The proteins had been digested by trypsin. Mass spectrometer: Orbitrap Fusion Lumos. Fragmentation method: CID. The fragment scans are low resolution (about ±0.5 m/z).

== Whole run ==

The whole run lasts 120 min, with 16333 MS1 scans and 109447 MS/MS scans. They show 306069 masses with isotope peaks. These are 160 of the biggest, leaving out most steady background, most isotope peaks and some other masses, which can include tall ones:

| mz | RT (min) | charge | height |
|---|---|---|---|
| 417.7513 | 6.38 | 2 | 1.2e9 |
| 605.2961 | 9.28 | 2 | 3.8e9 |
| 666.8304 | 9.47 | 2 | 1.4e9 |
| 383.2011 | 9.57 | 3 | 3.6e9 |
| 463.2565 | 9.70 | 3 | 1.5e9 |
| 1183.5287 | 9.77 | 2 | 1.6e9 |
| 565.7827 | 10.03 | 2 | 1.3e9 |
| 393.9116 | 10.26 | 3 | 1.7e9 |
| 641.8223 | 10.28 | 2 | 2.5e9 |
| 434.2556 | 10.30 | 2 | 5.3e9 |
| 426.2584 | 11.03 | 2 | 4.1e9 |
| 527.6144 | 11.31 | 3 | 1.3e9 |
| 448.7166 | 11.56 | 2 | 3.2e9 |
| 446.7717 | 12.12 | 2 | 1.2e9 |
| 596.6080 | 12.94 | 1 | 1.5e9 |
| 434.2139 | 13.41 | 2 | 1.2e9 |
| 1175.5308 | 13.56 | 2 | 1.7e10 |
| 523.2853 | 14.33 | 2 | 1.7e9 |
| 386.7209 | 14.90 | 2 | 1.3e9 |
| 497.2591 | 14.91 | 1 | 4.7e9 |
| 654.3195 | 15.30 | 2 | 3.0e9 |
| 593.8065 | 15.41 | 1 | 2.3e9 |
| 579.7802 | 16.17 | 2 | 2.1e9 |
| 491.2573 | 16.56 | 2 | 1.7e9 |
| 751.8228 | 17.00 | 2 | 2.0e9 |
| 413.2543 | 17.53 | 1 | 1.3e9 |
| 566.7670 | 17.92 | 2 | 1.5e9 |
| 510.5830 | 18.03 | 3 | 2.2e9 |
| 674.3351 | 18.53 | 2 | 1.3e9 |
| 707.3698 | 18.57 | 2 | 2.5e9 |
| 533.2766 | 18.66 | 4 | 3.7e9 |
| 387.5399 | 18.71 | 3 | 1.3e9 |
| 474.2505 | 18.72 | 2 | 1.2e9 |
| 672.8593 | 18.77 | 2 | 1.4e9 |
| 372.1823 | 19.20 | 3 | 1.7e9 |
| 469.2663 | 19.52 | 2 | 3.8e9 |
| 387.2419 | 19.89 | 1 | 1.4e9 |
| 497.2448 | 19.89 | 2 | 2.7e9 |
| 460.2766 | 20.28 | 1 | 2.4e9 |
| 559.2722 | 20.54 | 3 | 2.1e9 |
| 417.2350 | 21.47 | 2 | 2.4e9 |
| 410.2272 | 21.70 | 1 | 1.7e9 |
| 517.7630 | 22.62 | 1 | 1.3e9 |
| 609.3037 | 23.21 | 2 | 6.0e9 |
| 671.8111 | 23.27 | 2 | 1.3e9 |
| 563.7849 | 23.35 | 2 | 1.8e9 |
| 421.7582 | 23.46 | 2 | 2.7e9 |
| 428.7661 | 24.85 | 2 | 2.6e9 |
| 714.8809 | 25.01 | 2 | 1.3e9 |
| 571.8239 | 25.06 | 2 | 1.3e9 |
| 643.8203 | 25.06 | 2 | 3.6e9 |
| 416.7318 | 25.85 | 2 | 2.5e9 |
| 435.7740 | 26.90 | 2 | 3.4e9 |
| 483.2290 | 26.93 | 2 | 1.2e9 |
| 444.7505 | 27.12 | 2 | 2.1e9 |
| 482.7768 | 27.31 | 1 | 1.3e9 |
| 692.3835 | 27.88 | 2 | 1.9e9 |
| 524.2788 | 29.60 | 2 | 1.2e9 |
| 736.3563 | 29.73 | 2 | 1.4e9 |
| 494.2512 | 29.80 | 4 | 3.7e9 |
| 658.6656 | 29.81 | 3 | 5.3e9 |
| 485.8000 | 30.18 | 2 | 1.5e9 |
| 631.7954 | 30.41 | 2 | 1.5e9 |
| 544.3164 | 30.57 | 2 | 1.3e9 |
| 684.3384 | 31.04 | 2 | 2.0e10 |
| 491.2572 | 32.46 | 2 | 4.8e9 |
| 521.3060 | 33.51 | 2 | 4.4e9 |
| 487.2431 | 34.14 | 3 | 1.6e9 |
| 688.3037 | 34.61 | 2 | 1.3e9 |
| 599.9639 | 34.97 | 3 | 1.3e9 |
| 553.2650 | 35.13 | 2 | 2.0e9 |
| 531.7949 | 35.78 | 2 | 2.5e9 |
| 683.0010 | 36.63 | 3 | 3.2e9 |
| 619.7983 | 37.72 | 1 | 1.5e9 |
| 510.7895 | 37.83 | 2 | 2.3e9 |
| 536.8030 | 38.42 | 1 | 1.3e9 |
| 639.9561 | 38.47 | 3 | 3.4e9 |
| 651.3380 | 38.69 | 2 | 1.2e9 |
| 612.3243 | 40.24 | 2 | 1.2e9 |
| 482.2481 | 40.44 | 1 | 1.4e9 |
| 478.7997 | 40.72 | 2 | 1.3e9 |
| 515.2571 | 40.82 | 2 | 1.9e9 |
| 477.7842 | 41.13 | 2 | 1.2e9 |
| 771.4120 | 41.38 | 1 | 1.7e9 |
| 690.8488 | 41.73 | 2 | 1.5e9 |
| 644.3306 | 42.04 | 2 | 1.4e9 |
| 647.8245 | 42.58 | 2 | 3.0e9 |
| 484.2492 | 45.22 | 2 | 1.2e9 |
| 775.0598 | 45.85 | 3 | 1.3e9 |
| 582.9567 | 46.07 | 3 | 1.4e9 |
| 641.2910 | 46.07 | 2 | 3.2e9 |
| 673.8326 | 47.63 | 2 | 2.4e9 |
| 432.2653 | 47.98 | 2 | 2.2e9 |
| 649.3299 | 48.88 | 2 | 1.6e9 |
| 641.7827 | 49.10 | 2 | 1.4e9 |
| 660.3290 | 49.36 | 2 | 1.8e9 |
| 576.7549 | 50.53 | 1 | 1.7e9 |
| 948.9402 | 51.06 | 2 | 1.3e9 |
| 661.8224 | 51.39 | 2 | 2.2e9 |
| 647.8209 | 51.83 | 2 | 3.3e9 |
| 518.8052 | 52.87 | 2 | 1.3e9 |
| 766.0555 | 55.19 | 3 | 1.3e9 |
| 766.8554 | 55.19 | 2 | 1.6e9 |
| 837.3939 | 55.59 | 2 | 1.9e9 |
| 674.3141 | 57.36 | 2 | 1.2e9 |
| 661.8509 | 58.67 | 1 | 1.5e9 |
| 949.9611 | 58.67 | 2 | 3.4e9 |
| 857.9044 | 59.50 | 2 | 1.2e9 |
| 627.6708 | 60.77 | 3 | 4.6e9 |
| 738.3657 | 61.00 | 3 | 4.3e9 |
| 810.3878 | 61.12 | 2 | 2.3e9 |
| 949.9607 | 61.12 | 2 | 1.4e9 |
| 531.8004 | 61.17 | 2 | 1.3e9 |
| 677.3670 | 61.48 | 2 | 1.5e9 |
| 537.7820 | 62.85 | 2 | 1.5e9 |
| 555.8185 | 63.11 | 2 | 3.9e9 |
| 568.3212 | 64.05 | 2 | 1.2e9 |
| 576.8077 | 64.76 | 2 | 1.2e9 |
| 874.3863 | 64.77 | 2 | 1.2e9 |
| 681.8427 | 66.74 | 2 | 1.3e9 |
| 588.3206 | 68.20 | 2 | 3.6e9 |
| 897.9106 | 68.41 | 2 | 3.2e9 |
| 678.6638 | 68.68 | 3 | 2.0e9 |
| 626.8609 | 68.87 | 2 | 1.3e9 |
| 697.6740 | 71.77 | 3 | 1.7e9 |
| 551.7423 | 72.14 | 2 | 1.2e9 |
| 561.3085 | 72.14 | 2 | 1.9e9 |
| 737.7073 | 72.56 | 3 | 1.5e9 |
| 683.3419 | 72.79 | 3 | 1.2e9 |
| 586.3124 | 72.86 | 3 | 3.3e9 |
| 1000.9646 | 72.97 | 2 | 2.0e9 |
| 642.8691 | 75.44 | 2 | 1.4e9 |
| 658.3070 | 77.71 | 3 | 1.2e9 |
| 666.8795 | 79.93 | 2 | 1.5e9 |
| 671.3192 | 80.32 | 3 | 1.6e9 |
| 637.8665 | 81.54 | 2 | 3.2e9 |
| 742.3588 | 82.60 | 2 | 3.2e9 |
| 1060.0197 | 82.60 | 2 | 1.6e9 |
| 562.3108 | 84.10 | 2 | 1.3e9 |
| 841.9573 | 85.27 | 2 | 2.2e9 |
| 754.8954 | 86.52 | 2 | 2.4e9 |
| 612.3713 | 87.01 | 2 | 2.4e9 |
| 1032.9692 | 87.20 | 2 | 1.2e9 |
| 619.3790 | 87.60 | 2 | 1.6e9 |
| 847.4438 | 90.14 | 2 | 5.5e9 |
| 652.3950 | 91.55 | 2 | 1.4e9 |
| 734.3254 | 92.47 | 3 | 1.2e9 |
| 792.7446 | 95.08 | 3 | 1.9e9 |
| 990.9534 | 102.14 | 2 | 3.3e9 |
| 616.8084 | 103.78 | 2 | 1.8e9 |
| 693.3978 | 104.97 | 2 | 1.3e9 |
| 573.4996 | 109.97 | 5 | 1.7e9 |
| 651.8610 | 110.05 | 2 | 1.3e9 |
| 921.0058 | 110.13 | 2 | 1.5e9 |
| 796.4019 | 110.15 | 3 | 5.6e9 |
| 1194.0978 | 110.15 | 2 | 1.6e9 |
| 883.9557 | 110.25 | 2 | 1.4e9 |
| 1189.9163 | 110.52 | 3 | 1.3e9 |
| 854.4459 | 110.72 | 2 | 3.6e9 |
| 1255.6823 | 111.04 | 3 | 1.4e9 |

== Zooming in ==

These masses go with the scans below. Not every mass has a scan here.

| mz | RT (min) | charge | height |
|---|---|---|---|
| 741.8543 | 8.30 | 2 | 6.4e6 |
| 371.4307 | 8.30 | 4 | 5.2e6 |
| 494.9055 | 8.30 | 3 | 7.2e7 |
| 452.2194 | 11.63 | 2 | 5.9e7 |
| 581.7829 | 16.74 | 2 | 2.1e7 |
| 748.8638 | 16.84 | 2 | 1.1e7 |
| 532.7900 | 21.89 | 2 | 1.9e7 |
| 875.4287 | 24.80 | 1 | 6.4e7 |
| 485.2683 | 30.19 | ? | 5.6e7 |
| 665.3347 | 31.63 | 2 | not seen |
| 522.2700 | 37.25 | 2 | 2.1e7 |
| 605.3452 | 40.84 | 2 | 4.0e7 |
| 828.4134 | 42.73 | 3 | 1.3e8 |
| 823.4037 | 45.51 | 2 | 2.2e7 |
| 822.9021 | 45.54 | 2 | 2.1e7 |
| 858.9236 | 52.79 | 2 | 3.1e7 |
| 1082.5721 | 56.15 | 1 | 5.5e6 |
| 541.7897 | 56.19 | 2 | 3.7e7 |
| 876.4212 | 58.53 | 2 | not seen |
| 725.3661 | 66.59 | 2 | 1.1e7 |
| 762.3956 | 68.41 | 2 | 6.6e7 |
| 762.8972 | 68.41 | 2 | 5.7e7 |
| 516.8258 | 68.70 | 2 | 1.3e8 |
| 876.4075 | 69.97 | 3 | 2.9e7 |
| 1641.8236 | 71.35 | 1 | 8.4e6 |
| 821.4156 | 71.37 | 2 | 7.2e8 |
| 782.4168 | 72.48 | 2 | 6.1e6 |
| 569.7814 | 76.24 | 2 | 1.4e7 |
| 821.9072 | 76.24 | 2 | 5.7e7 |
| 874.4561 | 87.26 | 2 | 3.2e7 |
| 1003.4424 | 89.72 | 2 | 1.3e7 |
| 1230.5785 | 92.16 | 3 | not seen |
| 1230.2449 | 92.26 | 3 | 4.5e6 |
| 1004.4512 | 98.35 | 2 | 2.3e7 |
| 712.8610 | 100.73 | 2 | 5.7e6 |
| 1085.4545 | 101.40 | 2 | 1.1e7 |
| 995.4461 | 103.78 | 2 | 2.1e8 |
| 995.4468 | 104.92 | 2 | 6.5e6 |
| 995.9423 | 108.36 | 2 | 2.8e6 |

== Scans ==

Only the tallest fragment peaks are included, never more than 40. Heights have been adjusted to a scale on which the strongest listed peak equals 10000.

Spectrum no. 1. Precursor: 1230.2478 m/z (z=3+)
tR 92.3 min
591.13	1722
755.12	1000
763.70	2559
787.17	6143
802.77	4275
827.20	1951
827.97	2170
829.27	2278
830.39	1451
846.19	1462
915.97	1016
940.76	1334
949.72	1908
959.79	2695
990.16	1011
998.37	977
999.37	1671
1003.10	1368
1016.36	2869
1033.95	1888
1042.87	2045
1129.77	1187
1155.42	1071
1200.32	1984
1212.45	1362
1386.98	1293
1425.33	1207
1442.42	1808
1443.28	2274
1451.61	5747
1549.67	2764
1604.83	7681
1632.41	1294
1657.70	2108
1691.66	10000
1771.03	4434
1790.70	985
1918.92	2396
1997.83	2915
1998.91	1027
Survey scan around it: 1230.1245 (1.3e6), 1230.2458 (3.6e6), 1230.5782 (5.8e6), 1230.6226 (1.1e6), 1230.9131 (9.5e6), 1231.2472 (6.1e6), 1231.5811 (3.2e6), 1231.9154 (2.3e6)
Peaks accounted for:
591.13 → y5
787.17 → y7
1604.83 → y15
802.77 → y15 2+
1691.66 → y16
846.19 → y16 2+
1790.70 → y17
1918.92 → y19
959.79 → y19 2+
1016.36 → y20 2+
755.12 → b7
1200.32 → b11
1657.70 → b16
829.27 → b16 2+
949.72 → b19 2+
1997.83 → b20
999.37 → b20 2+
1042.87 → b21 2+
1155.42 → b23 2+
1212.45 → b25 2+
1386.98 → b28 2+
1451.61 → b29 2+
1549.67 → b31 2+
940.76 → b19-H2O 2+
1033.95 → b21-H2O 2+
1998.91 → b20 isotope
Candidates, best first: {"AGMMHNLNDTDGSVTIIGAVSPQGGDFSEPVTQNTK": 0.90}

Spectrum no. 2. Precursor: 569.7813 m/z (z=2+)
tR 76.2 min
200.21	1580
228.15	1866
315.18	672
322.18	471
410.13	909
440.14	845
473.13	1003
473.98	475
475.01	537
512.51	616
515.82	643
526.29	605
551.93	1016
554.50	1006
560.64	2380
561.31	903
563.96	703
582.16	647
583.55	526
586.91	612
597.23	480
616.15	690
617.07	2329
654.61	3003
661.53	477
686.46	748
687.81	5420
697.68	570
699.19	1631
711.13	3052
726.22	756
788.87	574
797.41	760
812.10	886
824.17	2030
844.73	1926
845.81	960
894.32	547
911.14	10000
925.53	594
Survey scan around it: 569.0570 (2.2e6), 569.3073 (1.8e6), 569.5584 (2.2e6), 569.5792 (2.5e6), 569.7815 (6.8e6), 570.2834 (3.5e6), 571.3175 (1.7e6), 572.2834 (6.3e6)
Peaks accounted for:
322.18 → y2
582.16 → y4
711.13 → y5
824.17 → y6
911.14 → y7
228.15 → b2
315.18 → b3
686.46 → b6
894.32 → y7-NH3
410.13 → b4-H2O
200.21 → a2
560.64 → precursor-H2O 2+
Candidates, best first: {"NLSIEEMFR": 0.99}

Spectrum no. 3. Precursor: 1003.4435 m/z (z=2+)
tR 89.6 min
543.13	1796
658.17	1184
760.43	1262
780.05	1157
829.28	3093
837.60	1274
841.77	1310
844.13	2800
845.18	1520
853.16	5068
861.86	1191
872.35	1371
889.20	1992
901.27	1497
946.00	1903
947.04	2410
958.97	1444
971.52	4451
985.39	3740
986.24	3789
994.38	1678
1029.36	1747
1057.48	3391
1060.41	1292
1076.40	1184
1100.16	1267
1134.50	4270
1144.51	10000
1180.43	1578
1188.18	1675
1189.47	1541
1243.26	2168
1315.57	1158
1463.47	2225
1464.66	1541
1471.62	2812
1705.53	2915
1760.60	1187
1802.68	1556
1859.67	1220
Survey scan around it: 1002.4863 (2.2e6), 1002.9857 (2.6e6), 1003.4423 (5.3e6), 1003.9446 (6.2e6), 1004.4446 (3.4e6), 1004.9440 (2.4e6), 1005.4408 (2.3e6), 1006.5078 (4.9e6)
Peaks accounted for:
543.13 → y5
658.17 → y6
829.28 → y8
1057.48 → y9
1144.51 → y10
1471.62 → y12
1705.53 → y14
853.16 → y14 2+
1463.47 → b11
1760.60 → b14
1859.67 → b15
1802.68 → y15-NH3
901.27 → y15-H2O 2+
844.13 → b6-H2O
994.38 → precursor-H2O 2+
1464.66 → b11 isotope
Candidates, best first: {"WNSM[+15.9949]C[+125.0477]VSC[+125.0477]GNDIALVK": 0.99}

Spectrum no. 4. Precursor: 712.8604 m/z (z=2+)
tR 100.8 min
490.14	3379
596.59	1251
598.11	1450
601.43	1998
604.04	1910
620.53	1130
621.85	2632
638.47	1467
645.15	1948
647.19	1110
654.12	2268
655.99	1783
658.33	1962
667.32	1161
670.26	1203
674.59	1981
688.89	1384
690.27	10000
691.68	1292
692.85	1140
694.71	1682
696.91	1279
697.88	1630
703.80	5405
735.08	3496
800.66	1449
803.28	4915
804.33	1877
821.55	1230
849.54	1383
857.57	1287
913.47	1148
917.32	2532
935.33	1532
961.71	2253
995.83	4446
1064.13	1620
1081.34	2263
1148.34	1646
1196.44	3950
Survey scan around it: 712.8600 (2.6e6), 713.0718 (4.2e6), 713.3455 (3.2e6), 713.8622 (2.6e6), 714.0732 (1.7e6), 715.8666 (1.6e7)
Peaks accounted for:
490.14 → y4
690.27 → y6
803.28 → y7
1081.34 → y9
1196.44 → y10
621.85 → b5
735.08 → b6
935.33 → b8
1064.13 → b9
604.04 → b5-H2O
917.32 → b8-H2O
703.80 → precursor-H2O 2+
804.33 → y7 isotope
Candidates, best first: {"DIDDYLSLETLK": 0.99}

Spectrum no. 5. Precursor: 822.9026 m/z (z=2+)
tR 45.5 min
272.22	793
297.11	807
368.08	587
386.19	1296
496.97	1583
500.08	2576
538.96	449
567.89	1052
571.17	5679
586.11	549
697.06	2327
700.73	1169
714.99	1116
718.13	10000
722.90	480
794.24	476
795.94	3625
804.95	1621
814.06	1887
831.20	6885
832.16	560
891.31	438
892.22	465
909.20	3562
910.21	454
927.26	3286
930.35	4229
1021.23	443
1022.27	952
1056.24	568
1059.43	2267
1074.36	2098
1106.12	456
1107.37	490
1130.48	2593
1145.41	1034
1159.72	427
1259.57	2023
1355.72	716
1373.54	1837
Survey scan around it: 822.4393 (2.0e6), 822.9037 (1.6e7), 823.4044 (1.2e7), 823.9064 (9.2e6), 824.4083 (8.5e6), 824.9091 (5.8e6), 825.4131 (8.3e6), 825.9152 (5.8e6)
Peaks accounted for:
272.22 → y2
500.08 → y4
571.17 → y5
718.13 → y6
831.20 → y7
930.35 → y8
1059.43 → y9
1130.48 → y10
586.11 → b6
714.99 → b7
927.26 → b9
1074.36 → b10
1145.41 → b11
1373.54 → b13
297.11 → b3-H2O
496.97 → b5-H2O
567.89 → b6-H2O
697.06 → b7-H2O
909.20 → b9-H2O
1056.24 → b10-H2O
1355.72 → b13-H2O
386.19 → y3 or b4
1259.57 → y11 or b12
832.16 → y7 isotope
Candidates, best first: {"EQGAEAEVIFANNPR": 0.99}

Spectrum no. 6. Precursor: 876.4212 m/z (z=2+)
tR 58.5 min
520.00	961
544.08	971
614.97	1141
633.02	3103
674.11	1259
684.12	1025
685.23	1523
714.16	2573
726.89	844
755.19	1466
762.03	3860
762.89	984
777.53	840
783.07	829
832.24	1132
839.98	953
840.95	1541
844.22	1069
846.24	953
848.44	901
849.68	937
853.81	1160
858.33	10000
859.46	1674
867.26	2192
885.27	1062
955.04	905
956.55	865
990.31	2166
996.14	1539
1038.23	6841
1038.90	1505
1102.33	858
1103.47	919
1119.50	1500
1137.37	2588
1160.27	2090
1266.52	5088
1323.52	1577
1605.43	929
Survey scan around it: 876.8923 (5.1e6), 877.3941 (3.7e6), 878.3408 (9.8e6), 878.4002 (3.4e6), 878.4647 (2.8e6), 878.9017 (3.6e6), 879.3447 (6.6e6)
Peaks accounted for:
633.02 → y5
762.03 → y6
1038.23 → y8
1137.37 → y9
1266.52 → y10
614.97 → b6
714.16 → b7
990.31 → b9
1119.50 → b10
1605.43 → b14
867.26 → precursor-H2O 2+
762.89 → y6 isotope
Candidates, best first: {"IGDTVEVYIENQEDK": 0.90}

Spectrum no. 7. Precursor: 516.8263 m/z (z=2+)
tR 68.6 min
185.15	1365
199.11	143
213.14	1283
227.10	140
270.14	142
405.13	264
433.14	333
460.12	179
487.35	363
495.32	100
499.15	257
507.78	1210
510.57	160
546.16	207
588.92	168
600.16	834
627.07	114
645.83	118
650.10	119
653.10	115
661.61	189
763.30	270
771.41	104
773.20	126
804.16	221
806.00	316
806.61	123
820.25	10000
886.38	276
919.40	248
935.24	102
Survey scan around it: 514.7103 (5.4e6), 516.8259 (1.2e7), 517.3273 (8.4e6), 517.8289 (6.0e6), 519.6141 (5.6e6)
Peaks accounted for:
487.35 → y4
600.16 → y5
763.30 → y6
820.25 → y7
919.40 → y8
213.14 → b2
433.14 → b4
546.16 → b5
886.38 → b8
185.15 → a2
405.13 → a4
507.78 → precursor-H2O 2+
Candidates, best first: {"LVGYINIIK": 0.99}

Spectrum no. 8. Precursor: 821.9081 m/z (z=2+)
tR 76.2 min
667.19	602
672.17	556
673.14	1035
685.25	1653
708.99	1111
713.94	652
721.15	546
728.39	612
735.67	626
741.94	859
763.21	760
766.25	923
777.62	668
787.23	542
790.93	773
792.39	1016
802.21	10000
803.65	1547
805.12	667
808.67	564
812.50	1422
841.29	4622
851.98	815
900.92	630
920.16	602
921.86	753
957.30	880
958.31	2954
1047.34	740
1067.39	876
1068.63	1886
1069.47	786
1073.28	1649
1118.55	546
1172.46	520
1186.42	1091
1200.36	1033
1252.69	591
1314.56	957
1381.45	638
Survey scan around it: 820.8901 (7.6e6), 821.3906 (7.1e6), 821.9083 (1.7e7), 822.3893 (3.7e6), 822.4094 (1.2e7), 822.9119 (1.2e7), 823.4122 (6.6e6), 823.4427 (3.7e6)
Peaks accounted for:
802.21 → y6
958.31 → y8
1073.28 → y9
1186.42 → y10
1314.56 → y12
685.25 → b8
841.29 → b10
1381.45 → b14
667.19 → b8-H2O
Candidates, best first: {"GSALGALN[+0.9840]GVPQWEDK": 0.99}

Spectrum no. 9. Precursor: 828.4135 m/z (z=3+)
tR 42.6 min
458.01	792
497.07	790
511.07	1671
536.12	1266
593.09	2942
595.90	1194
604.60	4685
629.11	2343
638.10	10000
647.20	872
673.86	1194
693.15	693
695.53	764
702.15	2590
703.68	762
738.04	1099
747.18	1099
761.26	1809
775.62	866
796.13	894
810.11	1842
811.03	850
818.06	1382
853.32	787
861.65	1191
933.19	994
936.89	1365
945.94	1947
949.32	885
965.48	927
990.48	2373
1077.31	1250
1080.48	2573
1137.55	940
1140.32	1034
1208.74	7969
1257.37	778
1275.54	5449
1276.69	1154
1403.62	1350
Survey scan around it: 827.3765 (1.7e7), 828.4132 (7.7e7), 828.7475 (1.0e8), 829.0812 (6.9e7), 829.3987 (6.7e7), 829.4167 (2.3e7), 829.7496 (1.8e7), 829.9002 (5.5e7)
Peaks accounted for:
536.12 → y4
593.09 → y5
761.26 → y7
818.06 → y8
933.19 → y9
990.48 → y10
1077.31 → y11
1275.54 → y13
638.10 → y13 2+
673.86 → y14 2+
1403.62 → y15
702.15 → y15 2+
497.07 → b4
796.13 → b7
1080.48 → b10
1137.55 → b11
1208.74 → b12
604.60 → b12 2+
703.68 → b14 2+
775.62 → b16 2+
861.65 → b18 2+
647.20 → y6-NH3
1257.37 → y13-H2O
693.15 → y15-H2O 2+
949.32 → b9-H2O
595.90 → b12-H2O 2+
965.48 → b21-H2O 2+
747.18 → b15 2+ or y23-H2O 3+
1276.69 → y13 isotope
Candidates, best first: {"ILRNPSDNGIGAPTSGDGPAGPYTR": 0.99}

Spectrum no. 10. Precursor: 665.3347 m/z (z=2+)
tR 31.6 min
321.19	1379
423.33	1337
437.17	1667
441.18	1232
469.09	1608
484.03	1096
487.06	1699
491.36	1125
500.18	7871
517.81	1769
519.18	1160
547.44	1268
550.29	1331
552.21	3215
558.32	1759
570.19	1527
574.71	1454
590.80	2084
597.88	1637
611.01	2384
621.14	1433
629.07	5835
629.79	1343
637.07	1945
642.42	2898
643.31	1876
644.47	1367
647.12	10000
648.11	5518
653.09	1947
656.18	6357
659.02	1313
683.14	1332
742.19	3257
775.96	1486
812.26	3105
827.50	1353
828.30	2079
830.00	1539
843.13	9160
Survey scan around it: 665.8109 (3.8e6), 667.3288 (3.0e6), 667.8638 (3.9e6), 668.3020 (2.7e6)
Peaks accounted for:
500.18 → y4
629.07 → y5
742.19 → y6
843.13 → y7
487.06 → b5
830.00 → b8
469.09 → b5-H2O
683.14 → b7-H2O
812.26 → b8-H2O
656.18 → precursor-H2O 2+
Candidates, best first: {"ENSGVTLEPEVR": 0.75}

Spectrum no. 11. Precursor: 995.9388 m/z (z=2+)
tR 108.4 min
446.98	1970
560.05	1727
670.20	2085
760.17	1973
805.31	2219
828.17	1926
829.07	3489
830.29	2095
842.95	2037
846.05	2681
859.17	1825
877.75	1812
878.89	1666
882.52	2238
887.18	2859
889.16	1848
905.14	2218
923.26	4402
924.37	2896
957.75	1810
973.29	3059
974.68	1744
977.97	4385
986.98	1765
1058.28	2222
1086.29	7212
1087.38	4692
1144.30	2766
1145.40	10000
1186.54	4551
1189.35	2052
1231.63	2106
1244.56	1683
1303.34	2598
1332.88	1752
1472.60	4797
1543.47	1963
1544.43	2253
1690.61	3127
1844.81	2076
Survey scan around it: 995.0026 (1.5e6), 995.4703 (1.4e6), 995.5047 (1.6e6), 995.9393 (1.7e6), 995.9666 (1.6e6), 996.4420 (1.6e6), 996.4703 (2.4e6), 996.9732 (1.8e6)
Peaks accounted for:
1058.28 → y9
1145.40 → y10
1244.56 → y11
1472.60 → y12
1690.61 → y14
846.05 → b6
1844.81 → b15
828.17 → b6-H2O
829.07 → b6-NH3
1144.30 → b8-NH3
1543.47 → b12-H2O
1544.43 → b12-NH3
905.14 → a7
986.98 → precursor-H2O 2+
Candidates, best first: {"WNSMC[+125.0477]VSC[+125.0477]GN[+0.9840]DIALVK": 0.80}

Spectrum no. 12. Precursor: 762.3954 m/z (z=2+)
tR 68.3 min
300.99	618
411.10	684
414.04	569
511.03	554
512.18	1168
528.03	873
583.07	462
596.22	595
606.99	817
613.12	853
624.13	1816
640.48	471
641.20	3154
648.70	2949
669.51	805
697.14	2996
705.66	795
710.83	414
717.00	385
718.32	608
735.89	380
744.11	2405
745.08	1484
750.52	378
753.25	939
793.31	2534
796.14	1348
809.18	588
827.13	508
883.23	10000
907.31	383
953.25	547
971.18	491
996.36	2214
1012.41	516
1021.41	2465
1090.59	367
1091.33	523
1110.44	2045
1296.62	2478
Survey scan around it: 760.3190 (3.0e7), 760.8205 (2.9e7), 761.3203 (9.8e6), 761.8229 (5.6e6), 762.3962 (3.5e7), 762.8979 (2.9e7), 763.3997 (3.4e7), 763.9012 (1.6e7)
Peaks accounted for:
411.10 → y3
512.18 → y4
583.07 → y5
697.14 → y6
796.14 → y7
883.23 → y8
996.36 → y9
1110.44 → y10
1296.62 → y11
648.70 → y11 2+
705.66 → y12 2+
414.04 → b3
528.03 → b4
641.20 → b5
827.13 → b7
1012.41 → b9
511.03 → b4-NH3
624.13 → b5-NH3
809.18 → b7-H2O
613.12 → a5
753.25 → precursor-H2O 2+
Candidates, best first: {"INWNISVNATTYK": 0.99}

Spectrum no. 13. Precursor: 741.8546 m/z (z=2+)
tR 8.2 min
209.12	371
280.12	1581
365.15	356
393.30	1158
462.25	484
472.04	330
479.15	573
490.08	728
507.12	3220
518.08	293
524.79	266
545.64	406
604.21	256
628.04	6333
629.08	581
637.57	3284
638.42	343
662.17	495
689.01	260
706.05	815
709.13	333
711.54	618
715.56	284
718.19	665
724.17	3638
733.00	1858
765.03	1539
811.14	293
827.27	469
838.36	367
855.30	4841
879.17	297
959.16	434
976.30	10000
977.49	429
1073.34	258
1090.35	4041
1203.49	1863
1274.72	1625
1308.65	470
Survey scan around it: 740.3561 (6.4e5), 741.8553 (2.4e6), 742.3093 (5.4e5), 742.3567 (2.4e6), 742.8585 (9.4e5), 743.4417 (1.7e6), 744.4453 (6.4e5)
Peaks accounted for:
628.04 → y4
765.03 → y5
879.17 → y6
976.30 → y7
1090.35 → y8
545.64 → y8 2+
1203.49 → y9
1274.72 → y10
637.57 → y10 2+
706.05 → y11 2+
209.12 → b2
280.12 → b3
393.30 → b4
507.12 → b5
604.21 → b6
718.19 → b7
855.30 → b8
1308.65 → b11
959.16 → y7-NH3
1073.34 → y8-NH3
490.08 → b5-NH3
838.36 → b8-NH3
365.15 → a4
479.15 → a5
827.27 → a8
733.00 → precursor-H2O 2+
629.08 → y4 isotope
977.49 → y7 isotope
Candidates, best first: {"AHALNPNHPC[+125.0477]QR": 0.99}

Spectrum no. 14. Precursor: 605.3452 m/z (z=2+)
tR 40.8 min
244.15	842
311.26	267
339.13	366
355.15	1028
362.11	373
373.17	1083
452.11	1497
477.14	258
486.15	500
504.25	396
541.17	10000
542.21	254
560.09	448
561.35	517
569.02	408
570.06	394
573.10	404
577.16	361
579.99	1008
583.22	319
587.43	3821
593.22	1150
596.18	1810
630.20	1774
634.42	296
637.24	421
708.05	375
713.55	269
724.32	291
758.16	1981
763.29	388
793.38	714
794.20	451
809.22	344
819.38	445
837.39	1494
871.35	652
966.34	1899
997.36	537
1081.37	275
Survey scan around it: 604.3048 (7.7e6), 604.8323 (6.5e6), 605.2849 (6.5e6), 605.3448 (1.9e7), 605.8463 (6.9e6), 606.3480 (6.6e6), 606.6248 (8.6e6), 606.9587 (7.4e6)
Peaks accounted for:
244.15 → y2
373.17 → y3
486.15 → y4
573.10 → y5
630.20 → y6
758.16 → y7
871.35 → y8
1081.37 → y10
541.17 → y10 2+
339.13 → b4
452.11 → b5
579.99 → b6
637.24 → b7
724.32 → b8
837.39 → b9
966.34 → b10
355.15 → y3-H2O
819.38 → b9-H2O
311.26 → a4
596.18 → precursor-H2O 2+
Candidates, best first: {"GAPLIQGSIEPK": 0.99}

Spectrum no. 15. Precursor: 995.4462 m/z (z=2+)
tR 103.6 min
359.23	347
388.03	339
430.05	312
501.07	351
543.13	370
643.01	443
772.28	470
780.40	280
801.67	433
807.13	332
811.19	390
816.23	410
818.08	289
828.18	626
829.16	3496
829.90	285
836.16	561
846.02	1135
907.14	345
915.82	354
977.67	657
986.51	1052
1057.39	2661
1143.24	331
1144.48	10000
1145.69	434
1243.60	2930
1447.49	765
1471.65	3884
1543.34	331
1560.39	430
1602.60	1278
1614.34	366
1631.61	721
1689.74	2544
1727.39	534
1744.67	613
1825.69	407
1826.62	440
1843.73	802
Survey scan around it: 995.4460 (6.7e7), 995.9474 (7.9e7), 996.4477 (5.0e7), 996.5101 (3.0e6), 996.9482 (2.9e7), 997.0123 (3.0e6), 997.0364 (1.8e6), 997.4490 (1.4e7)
Relative to scan 3, this peptide measures about 15.99 Da lighter. The peaks in common include scan 3's y5, y9, y10 and y12. Moved by the same mass: that scan's b11 to 1447.49, b14 to 1744.67, b15 to 1843.73, y14 to 1689.74.
Peaks accounted for:
359.23 → y3
430.05 → y4
543.13 → y5
772.28 → y7
1057.39 → y9
1144.48 → y10
1243.60 → y11
1471.65 → y12
1602.60 → y13
801.67 → y13 2+
1689.74 → y14
388.03 → b3
1447.49 → b11
1560.39 → b12
1631.61 → b13
1744.67 → b14
1843.73 → b15
501.07 → b4-H2O
828.18 → b6-H2O
1143.24 → b8-H2O
1543.34 → b12-NH3
1614.34 → b13-NH3
1825.69 → b15-H2O
818.08 → a6
829.16 → y8 or b6-NH3
986.51 → precursor-H2O 2+
Candidates, best first: {"WNSMC[+125.0477]VSC[+125.0477]GNDIALVK": 0.99}

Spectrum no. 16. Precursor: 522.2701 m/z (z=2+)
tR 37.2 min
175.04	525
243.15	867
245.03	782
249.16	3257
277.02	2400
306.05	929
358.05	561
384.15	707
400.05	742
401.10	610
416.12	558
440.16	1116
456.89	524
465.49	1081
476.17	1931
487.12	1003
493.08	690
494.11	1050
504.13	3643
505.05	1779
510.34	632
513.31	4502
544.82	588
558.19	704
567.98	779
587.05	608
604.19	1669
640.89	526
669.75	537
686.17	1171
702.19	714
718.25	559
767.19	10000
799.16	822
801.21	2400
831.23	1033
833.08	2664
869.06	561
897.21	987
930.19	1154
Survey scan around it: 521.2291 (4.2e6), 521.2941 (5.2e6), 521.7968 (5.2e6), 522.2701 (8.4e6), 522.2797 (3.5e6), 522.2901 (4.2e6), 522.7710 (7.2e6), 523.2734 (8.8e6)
Peaks accounted for:
175.04 → y1
306.05 → y2
476.17 → y4
604.19 → y5
767.19 → y6
384.15 → y6 2+
930.19 → y7
465.49 → y7 2+
277.02 → b2
440.16 → b3
249.16 → a2
513.31 → precursor-H2O 2+
Candidates, best first: {"IYYQGLMR": 0.99}

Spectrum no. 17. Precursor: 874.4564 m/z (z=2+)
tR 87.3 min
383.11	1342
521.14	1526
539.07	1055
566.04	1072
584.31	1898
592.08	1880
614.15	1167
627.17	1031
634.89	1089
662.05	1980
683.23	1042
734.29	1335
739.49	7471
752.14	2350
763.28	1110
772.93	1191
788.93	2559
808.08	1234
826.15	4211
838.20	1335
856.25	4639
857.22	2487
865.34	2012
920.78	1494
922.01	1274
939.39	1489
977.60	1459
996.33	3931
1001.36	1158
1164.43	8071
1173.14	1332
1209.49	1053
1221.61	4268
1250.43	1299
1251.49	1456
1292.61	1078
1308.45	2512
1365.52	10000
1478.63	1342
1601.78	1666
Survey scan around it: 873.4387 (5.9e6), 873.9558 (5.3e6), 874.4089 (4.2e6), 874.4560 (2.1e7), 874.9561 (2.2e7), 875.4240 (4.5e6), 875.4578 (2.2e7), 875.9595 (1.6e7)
Peaks accounted for:
521.14 → y5
592.08 → y6
826.15 → y8
939.39 → y9
996.33 → y10
1164.43 → y12
1221.61 → y13
1308.45 → y14
1365.52 → y15
683.23 → y15 2+
1478.63 → y16
383.11 → b4
584.31 → b7
752.14 → b9
1601.78 → b18
566.04 → b7-H2O
734.29 → b9-H2O
1209.49 → b14-H2O
739.49 → y7 or y16 2+
865.34 → precursor-H2O 2+
Candidates, best first: {"VAVIGSGPAGLSFAGDMAK": 0.99}

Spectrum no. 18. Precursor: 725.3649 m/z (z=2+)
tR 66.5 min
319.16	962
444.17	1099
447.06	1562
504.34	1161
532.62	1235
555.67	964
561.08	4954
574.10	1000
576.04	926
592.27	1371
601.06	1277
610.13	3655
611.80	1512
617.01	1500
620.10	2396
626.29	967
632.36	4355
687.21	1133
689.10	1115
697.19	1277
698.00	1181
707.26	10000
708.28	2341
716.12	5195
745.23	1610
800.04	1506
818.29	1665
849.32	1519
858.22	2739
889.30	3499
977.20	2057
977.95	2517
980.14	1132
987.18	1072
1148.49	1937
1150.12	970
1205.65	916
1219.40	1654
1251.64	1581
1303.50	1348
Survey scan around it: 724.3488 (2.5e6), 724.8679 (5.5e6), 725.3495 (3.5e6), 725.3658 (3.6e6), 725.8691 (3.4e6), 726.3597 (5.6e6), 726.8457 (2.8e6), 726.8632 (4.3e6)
Peaks accounted for:
319.16 → y3
447.06 → y4
561.08 → y6
632.36 → y7
745.23 → y8
858.22 → y9
818.29 → b7
889.30 → b8
1303.50 → y13-NH3
574.10 → b5-H2O
687.21 → b6-H2O
716.12 → precursor-H2O 2+
Candidates, best first: {"EMIAM[+15.9949]LLAGGQGSR": 0.65, "EM[+15.9949]IAMLLAGGQGSR": 0.35}
Same sequence; the site is what is uncertain.

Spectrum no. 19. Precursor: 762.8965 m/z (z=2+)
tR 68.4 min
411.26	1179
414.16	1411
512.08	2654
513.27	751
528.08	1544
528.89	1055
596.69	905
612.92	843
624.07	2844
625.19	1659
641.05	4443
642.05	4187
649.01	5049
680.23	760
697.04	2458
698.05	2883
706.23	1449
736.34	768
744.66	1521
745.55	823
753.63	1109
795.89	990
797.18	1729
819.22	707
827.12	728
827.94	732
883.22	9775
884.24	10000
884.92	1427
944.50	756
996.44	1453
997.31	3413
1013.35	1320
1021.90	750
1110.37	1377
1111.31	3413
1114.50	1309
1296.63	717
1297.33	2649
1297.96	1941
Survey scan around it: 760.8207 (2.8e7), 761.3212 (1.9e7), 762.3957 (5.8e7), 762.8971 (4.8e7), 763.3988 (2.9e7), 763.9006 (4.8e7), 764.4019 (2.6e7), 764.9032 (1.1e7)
Peaks accounted for:
411.26 → y3
512.08 → y4
697.04 → y6
883.22 → y8
996.44 → y9
1110.37 → y10
1296.63 → y11
649.01 → y11 2+
414.16 → b3
528.08 → b4
641.05 → b5
827.12 → b7
680.23 → y6-NH3
624.07 → b5-NH3
513.27 → y4 isotope
Candidates, best first: {"INWNISVNATTYK with an M+1 precursor": 0.95}

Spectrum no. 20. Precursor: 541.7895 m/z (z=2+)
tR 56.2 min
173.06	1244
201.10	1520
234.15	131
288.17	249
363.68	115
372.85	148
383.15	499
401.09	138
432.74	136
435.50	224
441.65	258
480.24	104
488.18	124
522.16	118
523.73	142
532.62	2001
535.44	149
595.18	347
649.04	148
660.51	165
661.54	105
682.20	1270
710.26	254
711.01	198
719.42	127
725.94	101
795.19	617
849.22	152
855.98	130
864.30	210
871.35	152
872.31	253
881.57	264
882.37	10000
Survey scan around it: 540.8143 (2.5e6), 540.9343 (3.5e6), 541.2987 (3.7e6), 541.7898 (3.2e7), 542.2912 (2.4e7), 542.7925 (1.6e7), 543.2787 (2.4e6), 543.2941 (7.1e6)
Peaks accounted for:
595.18 → y5
682.20 → y6
795.19 → y7
882.37 → y8
441.65 → y8 2+
201.10 → b2
288.17 → b3
864.30 → y8-H2O
383.15 → b4-H2O
173.06 → a2
532.62 → precursor-H2O 2+
Candidates, best first: {"TVSLSDFVSK": 0.99}

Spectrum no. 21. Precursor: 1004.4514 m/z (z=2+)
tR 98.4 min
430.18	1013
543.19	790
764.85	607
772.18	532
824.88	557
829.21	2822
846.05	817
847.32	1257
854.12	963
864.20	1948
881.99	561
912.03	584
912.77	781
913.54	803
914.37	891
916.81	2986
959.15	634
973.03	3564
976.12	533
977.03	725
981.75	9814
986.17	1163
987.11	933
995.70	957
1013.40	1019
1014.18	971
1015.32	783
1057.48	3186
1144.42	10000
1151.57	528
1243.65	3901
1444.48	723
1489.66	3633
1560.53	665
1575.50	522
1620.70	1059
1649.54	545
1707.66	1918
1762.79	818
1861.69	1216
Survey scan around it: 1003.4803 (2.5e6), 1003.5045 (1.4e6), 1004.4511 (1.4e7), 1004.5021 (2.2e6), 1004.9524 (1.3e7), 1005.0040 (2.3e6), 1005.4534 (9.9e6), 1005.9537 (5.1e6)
Peaks accounted for:
430.18 → y4
543.19 → y5
772.18 → y7
829.21 → y8
1057.48 → y9
1144.42 → y10
1243.65 → y11
Candidates, best first: {"WNSM[+15.9949]C[+125.0477]VSC[+125.0477]GNDIALVK with an M+2 precursor": 0.70, "WN[+0.9840]SM[+15.9949]C[+125.0477]VSC[+125.0477]GNDIALVK with an M+1 precursor": 0.15}
A deamidated peptide is hard to tell from a heavier isotope of the unmodified one.

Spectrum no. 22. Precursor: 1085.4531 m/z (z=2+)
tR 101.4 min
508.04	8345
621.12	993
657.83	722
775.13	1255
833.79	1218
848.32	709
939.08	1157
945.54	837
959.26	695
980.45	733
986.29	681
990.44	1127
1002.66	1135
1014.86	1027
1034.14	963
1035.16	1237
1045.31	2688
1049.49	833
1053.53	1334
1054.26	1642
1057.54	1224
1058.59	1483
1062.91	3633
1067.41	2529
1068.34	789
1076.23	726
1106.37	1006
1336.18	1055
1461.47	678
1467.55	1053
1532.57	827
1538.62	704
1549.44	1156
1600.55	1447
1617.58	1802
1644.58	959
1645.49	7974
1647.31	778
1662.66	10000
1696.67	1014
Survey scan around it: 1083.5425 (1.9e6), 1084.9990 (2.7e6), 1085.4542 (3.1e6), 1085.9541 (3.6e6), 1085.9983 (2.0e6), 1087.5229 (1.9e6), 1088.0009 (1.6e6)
Peaks accounted for: no ion series assigned
Candidates, best first: no peptide assigned

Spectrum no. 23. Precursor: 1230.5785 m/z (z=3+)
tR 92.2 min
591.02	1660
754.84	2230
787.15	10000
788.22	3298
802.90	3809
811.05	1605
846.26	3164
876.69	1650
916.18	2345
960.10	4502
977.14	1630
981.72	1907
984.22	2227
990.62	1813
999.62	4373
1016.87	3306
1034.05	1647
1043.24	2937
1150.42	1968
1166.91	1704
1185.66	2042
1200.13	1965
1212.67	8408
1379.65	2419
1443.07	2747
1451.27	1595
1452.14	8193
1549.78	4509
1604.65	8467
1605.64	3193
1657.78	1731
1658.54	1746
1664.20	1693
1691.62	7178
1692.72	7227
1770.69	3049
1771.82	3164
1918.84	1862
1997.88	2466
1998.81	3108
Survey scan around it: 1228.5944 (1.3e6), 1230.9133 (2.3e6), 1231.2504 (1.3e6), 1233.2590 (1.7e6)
Peaks accounted for:
591.02 → y5
787.15 → y7
916.18 → y8
1150.42 → y10
1379.65 → y13
1604.65 → y15
802.90 → y15 2+
1691.62 → y16
846.26 → y16 2+
1918.84 → y19
960.10 → y19 2+
1016.87 → y20 2+
984.22 → b9
1200.13 → b11
1657.78 → b16
1770.69 → b17
1997.88 → b20
999.62 → b20 2+
1043.24 → b21 2+
1212.67 → b25 2+
1452.14 → b29 2+
1549.78 → b31 2+
1664.20 → b33 2+
1034.05 → b21-H2O 2+
1443.07 → b29-NH3 2+ or b29-H2O 2+
788.22 → y7 isotope
1605.64 → y15 isotope
1692.72 → y16 isotope
1998.81 → b20 isotope
Candidates, best first: {"AGMMHNLNDTDGSVTIIGAVSPQGGDFSEPVTQNTK with an M+1 precursor": 0.90}

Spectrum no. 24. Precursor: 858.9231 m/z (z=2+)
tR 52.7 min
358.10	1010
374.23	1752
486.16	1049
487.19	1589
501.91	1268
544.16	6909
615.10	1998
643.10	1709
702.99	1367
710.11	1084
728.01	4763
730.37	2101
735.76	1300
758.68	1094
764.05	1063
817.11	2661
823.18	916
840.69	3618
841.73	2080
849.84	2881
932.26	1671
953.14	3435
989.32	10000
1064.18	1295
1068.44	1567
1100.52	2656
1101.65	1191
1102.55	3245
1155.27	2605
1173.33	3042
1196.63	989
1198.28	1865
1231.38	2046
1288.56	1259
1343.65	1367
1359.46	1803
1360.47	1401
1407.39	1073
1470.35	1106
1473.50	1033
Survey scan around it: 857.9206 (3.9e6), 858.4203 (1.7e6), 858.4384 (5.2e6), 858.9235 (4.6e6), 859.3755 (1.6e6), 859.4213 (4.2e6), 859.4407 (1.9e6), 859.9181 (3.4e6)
Peaks accounted for:
374.23 → y3
487.19 → y4
544.16 → y5
643.10 → y6
730.37 → y7
817.11 → y8
932.26 → y9
989.32 → y10
1102.55 → y11
1231.38 → y12
1288.56 → y13
758.68 → y15 2+
823.18 → y16 2+
486.16 → b5
615.10 → b6
728.01 → b7
1173.33 → b12
1343.65 → b14
710.11 → b7-H2O
1155.27 → b12-H2O
849.84 → precursor-H2O 2+
Candidates, best first: {"AEIDGEIGDSSVGLQAR": 0.99}

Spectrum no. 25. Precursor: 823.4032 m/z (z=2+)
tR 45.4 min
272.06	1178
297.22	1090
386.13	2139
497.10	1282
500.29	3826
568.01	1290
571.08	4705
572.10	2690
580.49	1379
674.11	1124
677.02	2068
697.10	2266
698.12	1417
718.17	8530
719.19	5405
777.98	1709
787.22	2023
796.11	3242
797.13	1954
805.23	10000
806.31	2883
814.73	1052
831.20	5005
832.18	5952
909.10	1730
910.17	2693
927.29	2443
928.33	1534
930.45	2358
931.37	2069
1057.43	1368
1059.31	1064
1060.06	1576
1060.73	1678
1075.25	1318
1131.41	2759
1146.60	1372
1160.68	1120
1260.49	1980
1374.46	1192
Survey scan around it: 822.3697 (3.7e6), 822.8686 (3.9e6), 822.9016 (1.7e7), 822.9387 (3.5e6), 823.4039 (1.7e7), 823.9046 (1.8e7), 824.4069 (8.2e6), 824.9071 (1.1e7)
Peaks accounted for:
272.06 → y2
500.29 → y4
571.08 → y5
718.17 → y6
831.20 → y7
930.45 → y8
1059.31 → y9
927.29 → b9
297.22 → b3-H2O
497.10 → b5-H2O
568.01 → b6-H2O
697.10 → b7-H2O
1057.43 → b10-NH3
386.13 → b4 or y3
928.33 → b9 isotope
Candidates, best first: {"EQGAEAEVIFANNPR with an M+1 precursor": 0.98}

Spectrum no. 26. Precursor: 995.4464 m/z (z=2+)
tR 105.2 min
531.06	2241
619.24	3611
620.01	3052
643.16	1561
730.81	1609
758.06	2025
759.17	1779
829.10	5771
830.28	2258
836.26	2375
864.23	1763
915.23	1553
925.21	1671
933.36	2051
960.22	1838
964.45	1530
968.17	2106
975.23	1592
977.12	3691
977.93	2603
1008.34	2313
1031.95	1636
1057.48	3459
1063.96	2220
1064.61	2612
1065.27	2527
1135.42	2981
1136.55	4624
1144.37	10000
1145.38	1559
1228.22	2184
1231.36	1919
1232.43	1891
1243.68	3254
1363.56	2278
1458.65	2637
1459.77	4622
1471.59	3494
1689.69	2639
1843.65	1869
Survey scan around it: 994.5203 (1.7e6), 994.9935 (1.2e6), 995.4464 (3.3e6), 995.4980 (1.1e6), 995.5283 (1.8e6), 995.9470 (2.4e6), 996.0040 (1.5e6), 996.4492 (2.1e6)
Same precursor as scan 15, but 2 min later. Shared peaks include that scan's b15, y9, y10, y11, y12 and y14.
Peaks accounted for:
1057.48 → y9
1144.37 → y10
1243.68 → y11
1471.59 → y12
1689.69 → y14
933.36 → b7
1843.65 → b15
915.23 → b7-H2O
829.10 → y8 or b6-NH3
1145.38 → y10 isotope
Candidates, best first: {"WNSMC[+125.0477]VSC[+125.0477]GNDIALVK": 0.90}

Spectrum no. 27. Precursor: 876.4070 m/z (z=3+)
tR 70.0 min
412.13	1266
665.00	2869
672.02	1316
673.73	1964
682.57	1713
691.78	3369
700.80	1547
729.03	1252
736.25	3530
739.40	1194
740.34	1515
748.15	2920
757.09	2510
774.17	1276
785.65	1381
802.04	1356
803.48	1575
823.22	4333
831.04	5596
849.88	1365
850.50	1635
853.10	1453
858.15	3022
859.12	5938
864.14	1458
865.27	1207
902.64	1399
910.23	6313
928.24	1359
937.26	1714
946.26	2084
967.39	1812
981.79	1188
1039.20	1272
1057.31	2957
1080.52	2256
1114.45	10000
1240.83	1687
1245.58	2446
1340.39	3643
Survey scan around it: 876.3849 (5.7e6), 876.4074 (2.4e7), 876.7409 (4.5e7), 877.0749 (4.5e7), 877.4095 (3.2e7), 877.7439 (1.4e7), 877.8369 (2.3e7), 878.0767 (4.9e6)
Peaks accounted for:
736.25 → y8
823.22 → y9
412.13 → y9 2+
910.23 → y10
1057.31 → y11
1114.45 → y12
1245.58 → y13
673.73 → y14 2+
774.17 → y17 2+
831.04 → y18 2+
740.34 → b7
967.39 → b9
1080.52 → b10
691.78 → b14 2+
757.09 → b15 2+
785.65 → b16 2+
859.12 → b17 2+
946.26 → b19 2+
981.79 → b20 2+
1240.83 → b26 2+
850.50 → b17-H2O 2+
665.00 → y7 or y14-H2O 2+
1039.20 → b21 2+ or y11-H2O
Candidates, best first: {"LSHEAAMLNLGGSTMGFSSADSSSAAK": 0.99}

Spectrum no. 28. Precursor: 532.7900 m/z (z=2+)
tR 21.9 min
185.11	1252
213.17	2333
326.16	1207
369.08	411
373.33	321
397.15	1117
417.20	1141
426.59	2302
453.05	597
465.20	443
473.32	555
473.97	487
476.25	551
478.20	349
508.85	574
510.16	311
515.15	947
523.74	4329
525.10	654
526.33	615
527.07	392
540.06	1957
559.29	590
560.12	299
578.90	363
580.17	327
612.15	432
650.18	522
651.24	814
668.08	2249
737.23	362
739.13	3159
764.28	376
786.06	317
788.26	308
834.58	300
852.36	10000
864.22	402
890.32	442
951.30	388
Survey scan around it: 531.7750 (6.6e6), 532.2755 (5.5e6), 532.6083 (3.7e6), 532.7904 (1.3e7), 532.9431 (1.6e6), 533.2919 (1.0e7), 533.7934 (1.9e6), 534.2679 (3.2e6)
Peaks accounted for:
453.05 → y3
540.06 → y4
668.08 → y5
739.13 → y6
852.36 → y7
426.59 → y7 2+
951.30 → y8
476.25 → y8 2+
213.17 → b2
326.16 → b3
397.15 → b4
525.10 → b5
612.15 → b6
890.32 → b8
650.18 → y5-H2O
651.24 → y5-NH3
185.11 → a2
523.74 → precursor-H2O 2+
Candidates, best first: {"IVLAQSYDR": 0.99}

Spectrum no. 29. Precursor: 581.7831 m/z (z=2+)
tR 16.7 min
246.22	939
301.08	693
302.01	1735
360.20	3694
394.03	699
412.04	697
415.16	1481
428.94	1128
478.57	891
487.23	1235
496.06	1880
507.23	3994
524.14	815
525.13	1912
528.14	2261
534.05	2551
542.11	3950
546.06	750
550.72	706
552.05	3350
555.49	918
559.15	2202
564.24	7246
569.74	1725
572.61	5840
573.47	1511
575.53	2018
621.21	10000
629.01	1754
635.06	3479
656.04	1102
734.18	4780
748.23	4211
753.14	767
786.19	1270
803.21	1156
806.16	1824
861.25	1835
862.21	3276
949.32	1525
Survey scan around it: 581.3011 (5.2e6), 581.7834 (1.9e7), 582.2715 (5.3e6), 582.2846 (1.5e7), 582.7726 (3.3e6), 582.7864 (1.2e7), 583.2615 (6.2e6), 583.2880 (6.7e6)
Peaks accounted for:
246.22 → y2
360.20 → y3
507.23 → y4
621.21 → y5
734.18 → y6
862.21 → y7
496.06 → y8 2+
301.08 → b3
428.94 → b4
542.11 → b5
656.04 → b6
803.21 → b7
412.04 → b4-NH3
524.14 → b5-H2O
525.13 → b5-NH3
786.19 → b7-NH3
572.61 → precursor-H2O 2+
Candidates, best first: {"GNEQINFNAR": 0.99}

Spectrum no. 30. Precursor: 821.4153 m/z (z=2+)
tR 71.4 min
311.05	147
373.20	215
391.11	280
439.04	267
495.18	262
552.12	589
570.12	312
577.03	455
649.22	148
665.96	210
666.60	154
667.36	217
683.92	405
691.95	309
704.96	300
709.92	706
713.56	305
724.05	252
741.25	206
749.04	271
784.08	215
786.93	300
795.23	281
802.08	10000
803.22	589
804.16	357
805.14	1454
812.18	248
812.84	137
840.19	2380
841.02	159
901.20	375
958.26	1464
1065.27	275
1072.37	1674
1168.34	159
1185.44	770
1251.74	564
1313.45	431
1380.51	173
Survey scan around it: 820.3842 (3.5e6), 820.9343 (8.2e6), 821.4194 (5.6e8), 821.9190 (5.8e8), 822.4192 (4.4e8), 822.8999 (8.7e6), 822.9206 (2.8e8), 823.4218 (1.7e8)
Peaks accounted for:
391.11 → y3
577.03 → y4
802.08 → y6
901.20 → y7
958.26 → y8
1072.37 → y9
1185.44 → y10
1313.45 → y12
570.12 → b7
741.25 → b9
840.19 → b10
1065.27 → b12
1380.51 → b14
1168.34 → y10-NH3
311.05 → b4-H2O
439.04 → b6-H2O
552.12 → b7-H2O
724.05 → b9-NH3
803.22 → y6 isotope
841.02 → b10 isotope
Candidates, best first: {"GSALGALNGVPQWEDK": 0.99}

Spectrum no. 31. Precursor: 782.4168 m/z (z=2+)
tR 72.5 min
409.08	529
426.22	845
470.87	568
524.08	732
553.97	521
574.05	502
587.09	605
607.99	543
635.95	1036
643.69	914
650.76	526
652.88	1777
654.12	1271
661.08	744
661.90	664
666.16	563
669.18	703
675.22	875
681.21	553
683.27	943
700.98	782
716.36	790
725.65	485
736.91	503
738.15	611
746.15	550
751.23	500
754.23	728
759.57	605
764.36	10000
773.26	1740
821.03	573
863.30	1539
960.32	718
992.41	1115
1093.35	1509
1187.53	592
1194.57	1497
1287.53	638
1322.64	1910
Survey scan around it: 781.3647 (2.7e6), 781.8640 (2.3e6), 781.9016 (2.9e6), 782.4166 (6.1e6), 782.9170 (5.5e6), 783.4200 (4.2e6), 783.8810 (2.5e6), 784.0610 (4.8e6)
Peaks accounted for:
587.09 → y5
716.36 → y6
863.30 → y7
992.41 → y8
1093.35 → y9
1194.57 → y10
1322.64 → y11
725.65 → y12 2+
652.88 → y11-H2O 2+
553.97 → b5-H2O
683.27 → b6-H2O
960.32 → b8-NH3
1187.53 → b10-H2O
1287.53 → b11-NH3
773.26 → precursor-H2O 2+
Candidates, best first: {"LQQTTEFEDIVIK": 0.99}

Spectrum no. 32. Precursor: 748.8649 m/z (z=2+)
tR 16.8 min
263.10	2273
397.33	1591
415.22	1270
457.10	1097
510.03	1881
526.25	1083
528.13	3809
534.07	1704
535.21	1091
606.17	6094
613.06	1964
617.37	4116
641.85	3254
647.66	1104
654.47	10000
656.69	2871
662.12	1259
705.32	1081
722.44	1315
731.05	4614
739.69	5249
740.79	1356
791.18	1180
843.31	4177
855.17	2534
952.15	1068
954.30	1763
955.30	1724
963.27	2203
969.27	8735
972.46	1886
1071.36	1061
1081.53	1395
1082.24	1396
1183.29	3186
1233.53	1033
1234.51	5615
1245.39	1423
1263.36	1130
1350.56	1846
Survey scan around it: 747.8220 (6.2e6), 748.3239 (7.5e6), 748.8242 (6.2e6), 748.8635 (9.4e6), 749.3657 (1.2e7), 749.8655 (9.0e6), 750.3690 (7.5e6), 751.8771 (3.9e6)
Peaks accounted for:
526.25 → y4
613.06 → y5
855.17 → y7
969.27 → y8
1082.24 → y9
1183.29 → y10
656.69 → y11 2+
415.22 → b4
528.13 → b5
1263.36 → b11
1350.56 → b12
952.15 → y8-NH3
647.66 → y11-H2O 2+
510.03 → b5-H2O
954.30 → b9-NH3
1245.39 → b11-H2O
739.69 → precursor-H2O 2+
Candidates, best first: {"AIETLNNQSEYSK": 0.99}

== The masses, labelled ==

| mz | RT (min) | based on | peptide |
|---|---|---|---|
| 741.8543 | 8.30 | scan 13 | AHALNPNHPC[+125.0477]QR |
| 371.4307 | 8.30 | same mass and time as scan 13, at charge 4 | AHALNPNHPC[+125.0477]QR |
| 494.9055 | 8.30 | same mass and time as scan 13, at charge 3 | AHALNPNHPC[+125.0477]QR |
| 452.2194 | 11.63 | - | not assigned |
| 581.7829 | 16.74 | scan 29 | GNEQINFNAR |
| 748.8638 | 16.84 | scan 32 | AIETLNNQSEYSK |
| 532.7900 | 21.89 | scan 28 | IVLAQSYDR |
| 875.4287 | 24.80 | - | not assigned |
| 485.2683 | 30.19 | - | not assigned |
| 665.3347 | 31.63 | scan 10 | ENSGVTLEPEVR (uncertain) |
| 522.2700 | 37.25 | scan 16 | IYYQGLMR |
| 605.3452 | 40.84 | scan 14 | GAPLIQGSIEPK |
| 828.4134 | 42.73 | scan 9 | ILRNPSDNGIGAPTSGDGPAGPYTR |
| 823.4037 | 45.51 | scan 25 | EQGAEAEVIFANNPR with an M+1 precursor |
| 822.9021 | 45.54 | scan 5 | EQGAEAEVIFANNPR |
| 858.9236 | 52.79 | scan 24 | AEIDGEIGDSSVGLQAR |
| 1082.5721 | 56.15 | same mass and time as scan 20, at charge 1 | TVSLSDFVSK |
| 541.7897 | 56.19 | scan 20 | TVSLSDFVSK |
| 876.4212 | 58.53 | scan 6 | IGDTVEVYIENQEDK |
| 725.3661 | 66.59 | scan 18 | EMIAM[+15.9949]LLAGGQGSR (site uncertain) |
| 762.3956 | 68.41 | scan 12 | INWNISVNATTYK |
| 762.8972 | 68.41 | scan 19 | INWNISVNATTYK with an M+1 precursor |
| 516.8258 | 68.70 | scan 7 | LVGYINIIK |
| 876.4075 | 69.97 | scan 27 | LSHEAAMLNLGGSTMGFSSADSSSAAK |
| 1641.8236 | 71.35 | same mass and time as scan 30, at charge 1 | GSALGALNGVPQWEDK |
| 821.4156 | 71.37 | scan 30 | GSALGALNGVPQWEDK |
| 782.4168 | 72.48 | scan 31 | LQQTTEFEDIVIK |
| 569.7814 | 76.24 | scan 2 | NLSIEEMFR |
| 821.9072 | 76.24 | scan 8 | GSALGALN[+0.9840]GVPQWEDK |
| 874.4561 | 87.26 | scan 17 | VAVIGSGPAGLSFAGDMAK |
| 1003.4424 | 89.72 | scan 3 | WNSM[+15.9949]C[+125.0477]VSC[+125.0477]GNDIALVK |
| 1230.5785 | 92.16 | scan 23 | AGMMHNLNDTDGSVTIIGAVSPQGGDFSEPVTQNTK with an M+1 precursor |
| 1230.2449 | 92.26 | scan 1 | AGMMHNLNDTDGSVTIIGAVSPQGGDFSEPVTQNTK |
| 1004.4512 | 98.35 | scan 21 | WNSM[+15.9949]C[+125.0477]VSC[+125.0477]GNDIALVK with an M+2 precursor (uncertain) |
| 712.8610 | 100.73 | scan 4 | DIDDYLSLETLK |
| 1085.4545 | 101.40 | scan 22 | not assigned |
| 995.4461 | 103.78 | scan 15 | WNSMC[+125.0477]VSC[+125.0477]GNDIALVK |
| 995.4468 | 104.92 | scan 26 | WNSMC[+125.0477]VSC[+125.0477]GNDIALVK |
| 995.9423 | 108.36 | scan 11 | WNSMC[+125.0477]VSC[+125.0477]GN[+0.9840]DIALVK (uncertain) |